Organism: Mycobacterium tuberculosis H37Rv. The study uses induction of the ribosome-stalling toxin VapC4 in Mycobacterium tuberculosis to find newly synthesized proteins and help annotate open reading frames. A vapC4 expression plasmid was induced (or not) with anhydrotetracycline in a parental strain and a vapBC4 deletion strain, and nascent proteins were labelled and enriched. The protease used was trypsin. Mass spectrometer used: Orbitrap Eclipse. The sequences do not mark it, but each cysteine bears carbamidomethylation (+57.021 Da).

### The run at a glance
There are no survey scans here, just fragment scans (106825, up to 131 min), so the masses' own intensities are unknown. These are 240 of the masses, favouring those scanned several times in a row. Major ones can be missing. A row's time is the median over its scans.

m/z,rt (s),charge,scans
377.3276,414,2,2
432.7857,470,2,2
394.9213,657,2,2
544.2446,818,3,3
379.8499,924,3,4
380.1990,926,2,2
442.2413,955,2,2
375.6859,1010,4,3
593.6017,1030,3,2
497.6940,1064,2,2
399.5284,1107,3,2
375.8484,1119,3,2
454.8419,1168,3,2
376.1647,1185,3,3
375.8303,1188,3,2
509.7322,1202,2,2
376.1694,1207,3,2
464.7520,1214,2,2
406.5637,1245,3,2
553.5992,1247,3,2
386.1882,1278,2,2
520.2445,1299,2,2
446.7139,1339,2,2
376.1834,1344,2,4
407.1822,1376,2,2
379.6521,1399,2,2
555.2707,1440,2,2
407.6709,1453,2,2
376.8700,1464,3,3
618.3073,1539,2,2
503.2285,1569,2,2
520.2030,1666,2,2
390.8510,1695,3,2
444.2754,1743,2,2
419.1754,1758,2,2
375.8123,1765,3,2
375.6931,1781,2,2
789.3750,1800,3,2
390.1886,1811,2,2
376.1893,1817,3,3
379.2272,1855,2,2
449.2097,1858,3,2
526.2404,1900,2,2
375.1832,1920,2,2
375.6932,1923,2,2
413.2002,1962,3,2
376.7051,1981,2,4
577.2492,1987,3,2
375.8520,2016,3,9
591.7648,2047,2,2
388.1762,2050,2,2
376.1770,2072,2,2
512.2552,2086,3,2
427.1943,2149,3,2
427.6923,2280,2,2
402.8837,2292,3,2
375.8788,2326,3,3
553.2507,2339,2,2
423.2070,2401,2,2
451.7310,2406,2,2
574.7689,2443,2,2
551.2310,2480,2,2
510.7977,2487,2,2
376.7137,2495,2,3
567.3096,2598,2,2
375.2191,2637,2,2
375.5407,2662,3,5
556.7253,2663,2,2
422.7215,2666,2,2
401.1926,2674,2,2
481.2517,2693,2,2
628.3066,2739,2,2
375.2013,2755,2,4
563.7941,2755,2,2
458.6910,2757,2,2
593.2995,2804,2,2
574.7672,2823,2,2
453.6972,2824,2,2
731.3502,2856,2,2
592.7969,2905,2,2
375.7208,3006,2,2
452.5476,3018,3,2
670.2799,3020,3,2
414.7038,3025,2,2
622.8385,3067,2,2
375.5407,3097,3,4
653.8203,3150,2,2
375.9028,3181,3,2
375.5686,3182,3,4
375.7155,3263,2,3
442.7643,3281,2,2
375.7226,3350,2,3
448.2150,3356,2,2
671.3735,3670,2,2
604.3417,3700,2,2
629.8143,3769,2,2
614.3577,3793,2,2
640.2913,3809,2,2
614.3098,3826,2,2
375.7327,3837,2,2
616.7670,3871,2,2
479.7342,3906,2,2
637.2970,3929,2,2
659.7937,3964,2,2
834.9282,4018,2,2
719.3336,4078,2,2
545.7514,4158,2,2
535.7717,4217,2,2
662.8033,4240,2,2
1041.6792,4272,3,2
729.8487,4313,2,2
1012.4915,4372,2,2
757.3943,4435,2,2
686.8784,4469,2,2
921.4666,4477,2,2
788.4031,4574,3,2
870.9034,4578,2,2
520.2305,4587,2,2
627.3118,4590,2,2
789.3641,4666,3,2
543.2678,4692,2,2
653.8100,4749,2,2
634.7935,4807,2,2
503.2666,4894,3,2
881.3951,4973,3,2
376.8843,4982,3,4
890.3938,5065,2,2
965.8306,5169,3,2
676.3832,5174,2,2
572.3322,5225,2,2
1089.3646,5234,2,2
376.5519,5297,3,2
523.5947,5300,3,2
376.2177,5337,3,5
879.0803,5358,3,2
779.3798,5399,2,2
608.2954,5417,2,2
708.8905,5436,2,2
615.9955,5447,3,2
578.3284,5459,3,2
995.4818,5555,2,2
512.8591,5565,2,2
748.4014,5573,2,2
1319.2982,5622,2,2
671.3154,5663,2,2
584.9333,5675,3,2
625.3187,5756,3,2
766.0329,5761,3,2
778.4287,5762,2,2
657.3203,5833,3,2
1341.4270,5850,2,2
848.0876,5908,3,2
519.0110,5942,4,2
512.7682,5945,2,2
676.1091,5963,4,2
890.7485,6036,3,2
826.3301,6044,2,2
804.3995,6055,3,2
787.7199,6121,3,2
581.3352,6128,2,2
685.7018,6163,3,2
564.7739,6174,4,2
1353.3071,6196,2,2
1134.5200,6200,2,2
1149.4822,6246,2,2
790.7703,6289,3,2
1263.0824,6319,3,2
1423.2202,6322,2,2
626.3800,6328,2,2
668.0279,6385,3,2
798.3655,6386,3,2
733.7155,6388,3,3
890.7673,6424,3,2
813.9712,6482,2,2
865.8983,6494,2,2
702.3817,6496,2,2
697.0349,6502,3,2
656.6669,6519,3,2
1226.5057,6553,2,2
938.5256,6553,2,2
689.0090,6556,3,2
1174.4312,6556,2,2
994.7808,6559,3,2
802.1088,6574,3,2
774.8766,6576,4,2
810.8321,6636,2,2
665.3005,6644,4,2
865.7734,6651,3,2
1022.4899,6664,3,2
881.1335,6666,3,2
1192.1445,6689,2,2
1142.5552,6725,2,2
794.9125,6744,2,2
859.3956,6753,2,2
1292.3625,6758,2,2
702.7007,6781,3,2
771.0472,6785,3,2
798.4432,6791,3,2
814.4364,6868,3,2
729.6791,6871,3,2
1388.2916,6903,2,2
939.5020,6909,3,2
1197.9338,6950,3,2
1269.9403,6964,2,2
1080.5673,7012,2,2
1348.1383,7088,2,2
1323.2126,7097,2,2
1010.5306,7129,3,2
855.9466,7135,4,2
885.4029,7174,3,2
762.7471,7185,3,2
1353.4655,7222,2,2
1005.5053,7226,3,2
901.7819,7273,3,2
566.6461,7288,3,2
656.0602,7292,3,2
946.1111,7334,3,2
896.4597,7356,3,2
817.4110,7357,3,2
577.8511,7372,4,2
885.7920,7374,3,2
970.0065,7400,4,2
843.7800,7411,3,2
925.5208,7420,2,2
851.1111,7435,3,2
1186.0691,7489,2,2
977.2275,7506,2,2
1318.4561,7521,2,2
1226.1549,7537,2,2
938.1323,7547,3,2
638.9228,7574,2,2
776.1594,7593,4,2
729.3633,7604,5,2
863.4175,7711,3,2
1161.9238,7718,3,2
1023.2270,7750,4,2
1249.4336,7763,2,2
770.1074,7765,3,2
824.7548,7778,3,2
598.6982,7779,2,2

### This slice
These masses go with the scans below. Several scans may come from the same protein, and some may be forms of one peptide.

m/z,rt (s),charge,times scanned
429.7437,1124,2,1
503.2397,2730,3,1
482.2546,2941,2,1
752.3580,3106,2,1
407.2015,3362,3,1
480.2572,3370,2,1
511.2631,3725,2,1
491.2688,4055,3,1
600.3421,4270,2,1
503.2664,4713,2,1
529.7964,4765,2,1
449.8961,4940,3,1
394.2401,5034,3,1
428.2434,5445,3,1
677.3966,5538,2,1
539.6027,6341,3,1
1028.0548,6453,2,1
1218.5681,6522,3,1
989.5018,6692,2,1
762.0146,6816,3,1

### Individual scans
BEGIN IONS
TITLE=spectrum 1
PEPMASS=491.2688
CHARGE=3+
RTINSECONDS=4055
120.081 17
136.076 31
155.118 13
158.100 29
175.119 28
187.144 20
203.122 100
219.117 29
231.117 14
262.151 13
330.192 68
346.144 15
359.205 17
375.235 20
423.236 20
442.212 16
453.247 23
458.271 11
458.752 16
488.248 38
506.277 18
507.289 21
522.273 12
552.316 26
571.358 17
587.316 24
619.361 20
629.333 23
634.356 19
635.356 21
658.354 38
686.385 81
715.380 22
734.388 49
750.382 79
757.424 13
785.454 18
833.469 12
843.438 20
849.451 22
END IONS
Match: VPAGQVYVAVESPR, probability 99%
From: NADH-quinone oxidoreductase subunit D (nuoD, P9WJH5)
Explained peaks:
488.248  y4
658.354  y6
136.076  Imm-Y
175.119  y1
552.316  b6
587.316  y5
629.333  y12-H2O^2
453.247  b5
715.380  b7
359.205  y3
757.424  y7
Likely also present: MVDLM[Oxidation]ISR/2 at m/z 490.75, with b2 231.117, y2 262.151, b3 346.144, y3 375.235, y4 522.273, y5 635.356, y6 750.382, y7 849.451

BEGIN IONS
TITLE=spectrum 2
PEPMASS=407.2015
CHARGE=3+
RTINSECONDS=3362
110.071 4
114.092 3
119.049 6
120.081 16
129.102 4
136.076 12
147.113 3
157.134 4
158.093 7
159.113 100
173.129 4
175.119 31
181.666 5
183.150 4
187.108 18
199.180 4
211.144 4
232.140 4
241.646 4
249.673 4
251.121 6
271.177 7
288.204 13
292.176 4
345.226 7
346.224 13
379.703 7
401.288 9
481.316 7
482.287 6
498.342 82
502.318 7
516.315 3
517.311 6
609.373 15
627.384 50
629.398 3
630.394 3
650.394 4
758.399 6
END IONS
Match: NM[Oxidation]TVFEHLGR, probability 99%
From: Ribonuclease J (rnj, P9WGZ9)
Explained peaks:
175.119  y1
120.081  Imm-F
345.226  y3
158.093  y1-NH3
379.703  y6^2
758.399  y6
482.287  y4
110.071  Imm-H
241.646  y4^2
232.140  y2

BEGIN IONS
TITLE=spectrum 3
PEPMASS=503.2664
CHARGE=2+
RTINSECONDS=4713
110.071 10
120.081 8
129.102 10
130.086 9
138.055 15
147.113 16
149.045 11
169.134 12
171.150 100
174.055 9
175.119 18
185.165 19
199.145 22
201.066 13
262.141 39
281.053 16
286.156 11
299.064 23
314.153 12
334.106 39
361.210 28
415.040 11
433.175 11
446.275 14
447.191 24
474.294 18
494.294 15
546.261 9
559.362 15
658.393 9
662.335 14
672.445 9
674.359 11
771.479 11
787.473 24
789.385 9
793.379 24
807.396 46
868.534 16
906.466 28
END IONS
Match: VLMMELNR, probability 90%
From: NADH-quinone oxidoreductase subunit D (nuoD, P9WJH5)
Explained peaks:
906.466  y7
793.379  y6
185.165  a2
175.119  y1
662.335  y5
Likely also present: AM[Oxidation]DLILTGR/2 at m/z 503.27, with b3 334.106, y4 446.275, b4 447.191, y6 672.445

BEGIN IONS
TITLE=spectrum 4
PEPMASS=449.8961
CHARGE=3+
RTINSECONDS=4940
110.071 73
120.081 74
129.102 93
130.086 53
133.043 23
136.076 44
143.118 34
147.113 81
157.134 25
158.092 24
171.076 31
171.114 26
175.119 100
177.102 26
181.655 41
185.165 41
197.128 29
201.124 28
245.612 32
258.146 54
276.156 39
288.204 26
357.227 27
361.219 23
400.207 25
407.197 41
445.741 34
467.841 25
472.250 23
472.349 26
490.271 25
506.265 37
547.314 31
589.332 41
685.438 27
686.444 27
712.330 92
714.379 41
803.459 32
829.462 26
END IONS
Match: CGIGYLHTGIEK, probability 90%
From: NADH-quinone oxidoreductase subunit D (nuoD, P9WJH5)
Explained peaks:
129.102  y1-H2O
147.113  y1
110.071  Imm-H
258.146  y2-H2O
130.086  y1-NH3
136.076  Imm-Y
276.156  y2
547.314  y5
133.043  a1
472.250  y8-NH3^2

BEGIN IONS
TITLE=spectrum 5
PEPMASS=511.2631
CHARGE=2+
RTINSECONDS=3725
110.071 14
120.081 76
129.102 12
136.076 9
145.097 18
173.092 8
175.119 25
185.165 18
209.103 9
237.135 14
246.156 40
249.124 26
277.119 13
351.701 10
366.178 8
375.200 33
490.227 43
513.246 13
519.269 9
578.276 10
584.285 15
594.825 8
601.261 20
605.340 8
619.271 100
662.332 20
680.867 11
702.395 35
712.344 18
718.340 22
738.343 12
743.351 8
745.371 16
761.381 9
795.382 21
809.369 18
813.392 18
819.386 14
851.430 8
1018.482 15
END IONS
Against scan 3, the neutral mass is about 15.99 Da heavier. Shared peaks include that scan's y1 and y5. Shifted by that mass: that scan's y6 to 809.369.
Match: VLM[Oxidation]MELNR, probability 90%
From: NADH-quinone oxidoreductase subunit D (nuoD, P9WJH5)
Explained peaks:
175.119  y1
662.332  y5
809.369  y6
185.165  a2
745.371  y6-CH4SO
Likely also present: FEVHAQTVEDEAR/3 at m/z 510.91, with y2 246.156, b2 277.119, y3 375.200, y4 490.227, b4 513.246, b5 584.285, y5 619.271, b6 712.344, y6 718.340, b7 813.392, y7 819.386, y9 1018.482

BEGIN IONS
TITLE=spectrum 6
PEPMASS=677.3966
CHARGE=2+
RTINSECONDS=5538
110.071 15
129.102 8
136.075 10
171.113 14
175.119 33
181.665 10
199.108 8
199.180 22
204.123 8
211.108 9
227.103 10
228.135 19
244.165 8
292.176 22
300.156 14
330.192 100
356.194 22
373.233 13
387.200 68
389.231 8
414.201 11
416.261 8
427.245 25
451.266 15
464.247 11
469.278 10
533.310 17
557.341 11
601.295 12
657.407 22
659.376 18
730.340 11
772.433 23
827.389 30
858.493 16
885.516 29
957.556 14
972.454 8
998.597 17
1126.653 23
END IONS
Match: VQQIIDAAVALGR, probability 99%
From: Ribonuclease J (rnj, P9WGZ9)
Explained peaks:
175.119  y1
885.516  y9
772.433  y8
1126.653  y11
657.407  y7
356.194  b3
228.135  b2
998.597  y10
451.266  b4-H2O
300.156  internal IDA
469.278  b4
211.108  b2-NH3
416.261  y4

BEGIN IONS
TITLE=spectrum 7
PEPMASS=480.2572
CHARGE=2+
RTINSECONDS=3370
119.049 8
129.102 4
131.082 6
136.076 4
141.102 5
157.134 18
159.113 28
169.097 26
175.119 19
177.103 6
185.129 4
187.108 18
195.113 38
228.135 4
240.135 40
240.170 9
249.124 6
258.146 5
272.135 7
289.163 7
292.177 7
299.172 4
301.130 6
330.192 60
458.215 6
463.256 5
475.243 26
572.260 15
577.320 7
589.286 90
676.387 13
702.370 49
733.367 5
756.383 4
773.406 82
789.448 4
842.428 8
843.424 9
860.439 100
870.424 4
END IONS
Match: VSAINWNR, probability 99%
From: Ribonucleoside-diphosphate reductase subunit beta nrdF2 (nrdF2, P9WH71)
Explained peaks:
860.439  y7
589.286  y4
773.406  y6
702.370  y5
240.135  b3-H2O
159.113  a2
169.097  b2-H2O
475.243  y3
175.119  y1
157.134  internal AI-CO
187.108  b2
572.260  y4-NH3
842.428  y7-H2O
289.163  y2
272.135  y2-NH3
301.130  internal NW
458.215  y3-NH3
258.146  b3
185.129  internal AI
756.383  y6-NH3
228.135  internal IN
299.172  internal AIN

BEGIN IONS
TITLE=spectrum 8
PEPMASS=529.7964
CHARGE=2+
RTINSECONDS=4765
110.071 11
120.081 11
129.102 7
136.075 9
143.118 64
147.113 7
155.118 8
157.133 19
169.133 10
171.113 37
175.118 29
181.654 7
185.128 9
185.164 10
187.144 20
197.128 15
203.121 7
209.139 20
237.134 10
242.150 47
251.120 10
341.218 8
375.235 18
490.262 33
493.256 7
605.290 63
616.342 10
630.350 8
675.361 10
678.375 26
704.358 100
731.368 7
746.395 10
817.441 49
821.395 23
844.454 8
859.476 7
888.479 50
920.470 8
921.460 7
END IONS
Match: GLALVDDVTR, probability 99%
From: Ribonucleoside-diphosphate reductase subunit beta nrdF2 (nrdF2, P9WH71)
Explained peaks:
704.358  y6
143.118  a2
605.290  y5
888.479  y8
817.441  y7
242.150  b3
171.113  b2
490.262  y4
175.118  y1
157.133  internal LA-CO
375.235  y3
185.128  internal LA

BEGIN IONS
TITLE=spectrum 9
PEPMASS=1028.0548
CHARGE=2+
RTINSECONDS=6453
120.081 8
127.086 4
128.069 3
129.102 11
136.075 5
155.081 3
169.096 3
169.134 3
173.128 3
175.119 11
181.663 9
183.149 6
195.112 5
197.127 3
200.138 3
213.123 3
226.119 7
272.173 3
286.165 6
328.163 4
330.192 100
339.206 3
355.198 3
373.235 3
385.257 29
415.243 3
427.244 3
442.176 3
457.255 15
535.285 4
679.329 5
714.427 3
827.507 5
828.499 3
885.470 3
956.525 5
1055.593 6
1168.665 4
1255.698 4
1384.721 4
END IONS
Match: KVEAELESLVAANVTDPIR with an M+1 precursor, probability 90%
From: Ribonuclease J (rnj, P9WGZ9)
Explained peaks:
385.257  y3
175.119  y1
1055.593  y10
956.525  y9
1255.698  y12
1384.721  y13
1168.665  y11
885.470  y8
339.206  b3-H2O

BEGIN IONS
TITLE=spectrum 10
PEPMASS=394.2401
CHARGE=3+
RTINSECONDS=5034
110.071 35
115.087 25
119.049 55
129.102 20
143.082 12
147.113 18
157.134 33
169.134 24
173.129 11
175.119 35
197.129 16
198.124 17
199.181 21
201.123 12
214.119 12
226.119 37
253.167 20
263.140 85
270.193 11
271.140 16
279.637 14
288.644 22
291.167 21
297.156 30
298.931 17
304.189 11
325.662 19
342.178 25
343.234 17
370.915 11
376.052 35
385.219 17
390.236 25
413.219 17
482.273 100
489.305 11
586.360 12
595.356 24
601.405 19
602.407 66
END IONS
Match: LRPDIPVVGSK, probability 99%
From: Ribonuclease J (rnj, P9WGZ9)
Explained peaks:
482.273  b4
175.119  b3-H2O^2
390.236  y4
595.356  b5
291.167  y3
253.167  b2-NH3
129.102  y1-H2O
147.113  y1
586.360  y6
270.193  b2
489.305  y5

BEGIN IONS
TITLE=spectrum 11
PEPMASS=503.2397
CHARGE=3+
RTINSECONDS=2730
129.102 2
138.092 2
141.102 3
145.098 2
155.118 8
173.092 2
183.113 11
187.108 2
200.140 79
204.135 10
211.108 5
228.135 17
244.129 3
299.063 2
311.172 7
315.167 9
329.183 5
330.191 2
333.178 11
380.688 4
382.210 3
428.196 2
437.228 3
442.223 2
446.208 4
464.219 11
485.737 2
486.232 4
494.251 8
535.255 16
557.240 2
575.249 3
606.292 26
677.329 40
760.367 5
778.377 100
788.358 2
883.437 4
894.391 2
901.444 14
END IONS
Match: LQDEKDAEVW[Trp->Kynurenin]DR, probability 35%
From: Ribonucleoside-diphosphate reductase subunit beta nrdF2 (nrdF2, P9WH71), if the peptide is right
Explained peaks:
329.183  a3
894.391  y7

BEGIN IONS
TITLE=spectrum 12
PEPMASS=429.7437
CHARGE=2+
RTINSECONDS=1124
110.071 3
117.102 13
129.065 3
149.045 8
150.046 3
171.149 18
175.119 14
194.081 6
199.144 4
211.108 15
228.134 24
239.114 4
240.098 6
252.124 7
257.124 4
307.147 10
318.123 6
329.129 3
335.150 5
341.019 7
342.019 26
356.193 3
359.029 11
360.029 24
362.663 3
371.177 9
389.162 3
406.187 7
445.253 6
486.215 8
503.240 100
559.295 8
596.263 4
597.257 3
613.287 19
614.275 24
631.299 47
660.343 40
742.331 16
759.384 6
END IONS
Match: VVTNAQAR, probability 99%
From: Ribonuclease J (rnj, P9WGZ9)
Explained peaks:
660.343  y6
171.149  a2
175.119  y1
559.295  y5
445.253  y4
199.144  b2

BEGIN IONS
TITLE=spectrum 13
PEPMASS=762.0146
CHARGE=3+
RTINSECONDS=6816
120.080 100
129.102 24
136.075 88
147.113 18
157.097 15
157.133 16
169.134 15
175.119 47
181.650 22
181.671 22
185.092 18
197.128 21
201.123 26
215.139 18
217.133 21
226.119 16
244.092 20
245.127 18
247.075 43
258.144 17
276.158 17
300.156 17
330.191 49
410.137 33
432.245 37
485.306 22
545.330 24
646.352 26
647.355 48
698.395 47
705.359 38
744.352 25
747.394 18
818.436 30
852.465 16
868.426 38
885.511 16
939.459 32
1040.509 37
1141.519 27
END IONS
Match: MDYLSPFFNETAYCLGVEK, probability 99%
From: NADH-quinone oxidoreductase subunit D (nuoD, P9WJH5)
Explained peaks:
120.080  Imm-F
136.075  Imm-Y
247.075  b2
705.359  y6
868.426  y7
432.245  y4
1040.509  y9
410.137  b3
939.459  y8
201.123  internal LS
545.330  y5
129.102  y1-H2O
217.133  internal PF-CO
244.092  internal NE
185.092  internal SP
245.127  internal PF
147.113  y1
258.144  y2-H2O
276.158  y2
157.097  internal GV

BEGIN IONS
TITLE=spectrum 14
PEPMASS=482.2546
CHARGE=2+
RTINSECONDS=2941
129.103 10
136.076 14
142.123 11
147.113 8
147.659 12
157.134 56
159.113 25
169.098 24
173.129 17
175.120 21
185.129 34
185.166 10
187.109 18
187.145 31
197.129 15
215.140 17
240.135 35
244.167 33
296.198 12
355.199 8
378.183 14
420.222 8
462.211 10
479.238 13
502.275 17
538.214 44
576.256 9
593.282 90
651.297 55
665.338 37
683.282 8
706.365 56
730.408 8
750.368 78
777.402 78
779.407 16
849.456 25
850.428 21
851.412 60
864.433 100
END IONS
Against scan 7, the neutral mass is about 3.99 Da heavier. Recurring here: that scan's b2 and y1. Moved by the same mass: scan 7's y3 to 479.238, y4 to 593.282, y5 to 706.365, y6 to 777.402, y7 to 864.433.
Match: VSAINW[Trp->Kynurenin]NR, probability 90%
From: Ribonucleoside-diphosphate reductase subunit beta nrdF2 (nrdF2, P9WH71)
Explained peaks:
864.433  y7
593.282  y4
777.402  y6
157.134  internal AI-CO
706.365  y5
240.135  b3-H2O
185.129  internal AI
159.113  a2
169.098  b2-H2O
175.120  y1
187.109  b2
479.238  y3
462.211  y3-NH3
576.256  y4-NH3

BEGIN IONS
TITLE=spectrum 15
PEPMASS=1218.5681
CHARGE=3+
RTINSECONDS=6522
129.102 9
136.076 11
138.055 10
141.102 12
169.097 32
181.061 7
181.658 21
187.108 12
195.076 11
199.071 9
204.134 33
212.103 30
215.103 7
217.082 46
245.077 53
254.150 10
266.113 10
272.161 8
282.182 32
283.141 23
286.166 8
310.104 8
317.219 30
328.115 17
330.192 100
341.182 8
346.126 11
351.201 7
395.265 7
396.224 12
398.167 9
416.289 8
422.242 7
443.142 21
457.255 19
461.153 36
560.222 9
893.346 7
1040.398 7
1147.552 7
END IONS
Match: DETDVNPAILSALSPNADENHDFFSGSGSSYVIGK, probability 60%
From: Ribonucleoside-diphosphate reductase subunit beta nrdF2 (nrdF2, P9WH71), if the peptide is right
Explained peaks:
245.077  b2
217.082  a2
461.153  b4
204.134  y2
282.182  internal PAI
317.219  y3
283.141  internal NPA
443.142  b4-H2O
328.115  b3-H2O
396.224  internal NPAI
187.108  y2-NH3
346.126  b3
136.076  Imm-Y
254.150  internal LSA-H2O
129.102  y1-H2O
398.167  internal PNAD
560.222  b5
416.289  y4
272.161  internal LSA
395.265  internal PAIL

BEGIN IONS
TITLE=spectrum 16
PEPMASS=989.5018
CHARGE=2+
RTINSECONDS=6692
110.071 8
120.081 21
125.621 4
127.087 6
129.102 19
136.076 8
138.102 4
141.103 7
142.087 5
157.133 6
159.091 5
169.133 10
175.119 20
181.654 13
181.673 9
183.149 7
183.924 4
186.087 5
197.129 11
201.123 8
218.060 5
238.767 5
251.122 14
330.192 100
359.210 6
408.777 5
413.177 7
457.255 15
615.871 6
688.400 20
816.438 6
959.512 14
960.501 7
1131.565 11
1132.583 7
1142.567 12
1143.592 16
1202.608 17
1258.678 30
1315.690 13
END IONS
Match: MFVDGLIAGDVGDITLGER, probability 90%
From: Ribonuclease J (rnj, P9WGZ9)
Explained peaks:
120.081  Imm-F
175.119  y1
688.400  y6
1202.608  y12
959.512  y9
251.122  a2
1315.690  y13
1131.565  y11

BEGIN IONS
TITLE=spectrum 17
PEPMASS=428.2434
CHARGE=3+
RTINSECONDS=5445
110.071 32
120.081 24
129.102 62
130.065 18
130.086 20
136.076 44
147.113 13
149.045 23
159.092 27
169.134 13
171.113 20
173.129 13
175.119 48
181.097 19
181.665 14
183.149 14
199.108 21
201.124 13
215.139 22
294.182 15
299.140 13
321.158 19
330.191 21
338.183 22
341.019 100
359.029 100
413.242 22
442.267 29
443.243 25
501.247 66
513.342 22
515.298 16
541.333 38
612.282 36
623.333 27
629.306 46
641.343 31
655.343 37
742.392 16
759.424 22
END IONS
Match: KAEIVLQYYR, probability 99%
From: Ribonucleoside-diphosphate reductase subunit beta nrdF2 (nrdF2, P9WH71)
Explained peaks:
501.247  y3
175.119  y1
629.306  y4
136.076  Imm-Y
541.333  b5
612.282  y4-NH3
442.267  b4
338.183  y2
413.242  internal AEIV
513.342  a5
321.158  y2-NH3
742.392  y5

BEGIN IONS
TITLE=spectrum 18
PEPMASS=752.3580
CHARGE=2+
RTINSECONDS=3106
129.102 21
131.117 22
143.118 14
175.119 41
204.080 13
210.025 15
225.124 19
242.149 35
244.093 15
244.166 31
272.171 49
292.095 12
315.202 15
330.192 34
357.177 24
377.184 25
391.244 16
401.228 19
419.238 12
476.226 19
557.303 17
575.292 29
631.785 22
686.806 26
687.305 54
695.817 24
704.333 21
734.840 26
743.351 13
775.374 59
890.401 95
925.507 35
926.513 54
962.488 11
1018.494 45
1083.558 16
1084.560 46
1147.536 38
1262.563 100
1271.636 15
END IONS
Match: LQDEKDAEVWDR, probability 99%
From: Ribonucleoside-diphosphate reductase subunit beta nrdF2 (nrdF2, P9WH71)
Explained peaks:
1262.563  y10
890.401  y7
775.374  y6
687.305  y5-NH3
1018.494  y8
175.119  y1
1147.536  y9
242.149  b2
575.292  y4
686.806  y11-H2O^2
357.177  b3
695.817  y11^2
631.785  y10^2
704.333  y5
476.226  y3
225.124  b2-NH3
244.093  internal QD
743.351  precursor-H2O^2

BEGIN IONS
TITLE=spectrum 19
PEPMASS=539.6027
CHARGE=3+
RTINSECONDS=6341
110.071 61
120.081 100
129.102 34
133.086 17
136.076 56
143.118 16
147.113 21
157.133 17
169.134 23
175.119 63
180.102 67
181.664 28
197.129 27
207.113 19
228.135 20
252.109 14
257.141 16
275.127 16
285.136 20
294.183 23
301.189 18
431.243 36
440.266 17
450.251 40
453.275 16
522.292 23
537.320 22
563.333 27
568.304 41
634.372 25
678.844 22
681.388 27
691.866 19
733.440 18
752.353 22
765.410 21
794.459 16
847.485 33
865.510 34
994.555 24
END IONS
Match: IM[Oxidation]GSSMEALIHHFK, probability 90%; IMGSSM[Oxidation]EALIHHFK, probability 5%
The site of the modification is ambiguous.
From: NADH-quinone oxidoreductase subunit D (nuoD, P9WJH5)
Explained peaks for the leading candidate:
120.081  Imm-F
110.071  Imm-H
568.304  y4
431.243  y3
865.510  y7
129.102  y1-H2O
681.388  y5
197.129  b2-CH4SO
994.555  y8
294.183  y2
752.353  y13^2
678.844  y12^2
147.113  y1

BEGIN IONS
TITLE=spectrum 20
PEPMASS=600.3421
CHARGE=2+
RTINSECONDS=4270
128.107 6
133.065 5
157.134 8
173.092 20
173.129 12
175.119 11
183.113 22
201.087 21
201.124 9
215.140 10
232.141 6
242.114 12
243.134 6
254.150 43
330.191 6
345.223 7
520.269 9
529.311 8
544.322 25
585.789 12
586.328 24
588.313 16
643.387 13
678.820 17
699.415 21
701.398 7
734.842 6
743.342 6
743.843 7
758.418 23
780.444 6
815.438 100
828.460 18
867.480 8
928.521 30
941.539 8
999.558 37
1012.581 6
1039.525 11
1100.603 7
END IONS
Match: VTALGGINEIGR, probability 99%
From: Ribonuclease J (rnj, P9WGZ9)
Explained peaks:
815.438  y8
254.150  b3-H2O
999.558  y10
928.521  y9
758.418  y7
183.113  b2-H2O
173.092  internal TA
588.313  y5
173.129  a2
175.119  y1
215.140  internal EI-CO
201.124  b2
1100.603  y11
345.223  y3
701.398  y6
243.134  internal EI
232.141  y2
Likely also present: AELEGEMGDSHVGLQAR/3 at m/z 600.29, with b2 201.087, y5 544.322, y6 643.387, y7 780.444, y8 867.480, y10 1039.525

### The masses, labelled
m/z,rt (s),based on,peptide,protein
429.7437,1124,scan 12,VVTNAQAR,rnj
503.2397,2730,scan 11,LQDEKDAEVW[Trp->Kynurenin]DR (only a guess),"nrdF2, if the peptide is right"
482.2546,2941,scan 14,VSAINW[Trp->Kynurenin]NR,nrdF2
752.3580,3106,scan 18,LQDEKDAEVWDR,nrdF2
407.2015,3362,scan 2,NM[Oxidation]TVFEHLGR,rnj
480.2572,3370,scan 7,VSAINWNR,nrdF2
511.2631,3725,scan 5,VLM[Oxidation]MELNR,nuoD
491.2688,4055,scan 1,VPAGQVYVAVESPR,nuoD
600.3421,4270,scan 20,VTALGGINEIGR,rnj
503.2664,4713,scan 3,VLMMELNR,nuoD
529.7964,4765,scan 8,GLALVDDVTR,nrdF2
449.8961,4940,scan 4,CGIGYLHTGIEK,nuoD
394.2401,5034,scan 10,LRPDIPVVGSK,rnj
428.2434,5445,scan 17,KAEIVLQYYR,nrdF2
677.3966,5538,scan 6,VQQIIDAAVALGR,rnj
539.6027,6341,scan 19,IM[Oxidation]GSSMEALIHHFK (site uncertain),nuoD
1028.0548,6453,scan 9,KVEAELESLVAANVTDPIR with an M+1 precursor,rnj
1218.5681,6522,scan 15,DETDVNPAILSALSPNADENHDFFSGSGSSYVIGK (uncertain),"nrdF2, if the peptide is right"
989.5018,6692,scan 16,MFVDGLIAGDVGDITLGER,rnj
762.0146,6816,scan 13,MDYLSPFFNETAYCLGVEK,nuoD

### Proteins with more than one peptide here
- Scans 1, 3, 4, 5, 13 and 19: 5 peptides of NADH-quinone oxidoreductase subunit D (nuoD, P9WJH5). These scans cover residues 70-81, 98-116, 133-140, 347-360 and 368-381 of its 440 residues.
- Scans 2, 6, 9, 10, 12, 16 and 20: 7 peptides of Ribonuclease J (rnj, P9WGZ9). These scans cover residues 18-39, 96-106, 245-257, 362-369, 447-465 and 510-528 of its 558 residues.
- Scans 7, 8, 14, 17 and 18: 4 peptides of Ribonucleoside-diphosphate reductase subunit beta nrdF2 (nrdF2, P9WH71). These scans cover residues 11-30, 139-148 and 211-220 of its 324 residues. Scans 11 and 15 may belong here too.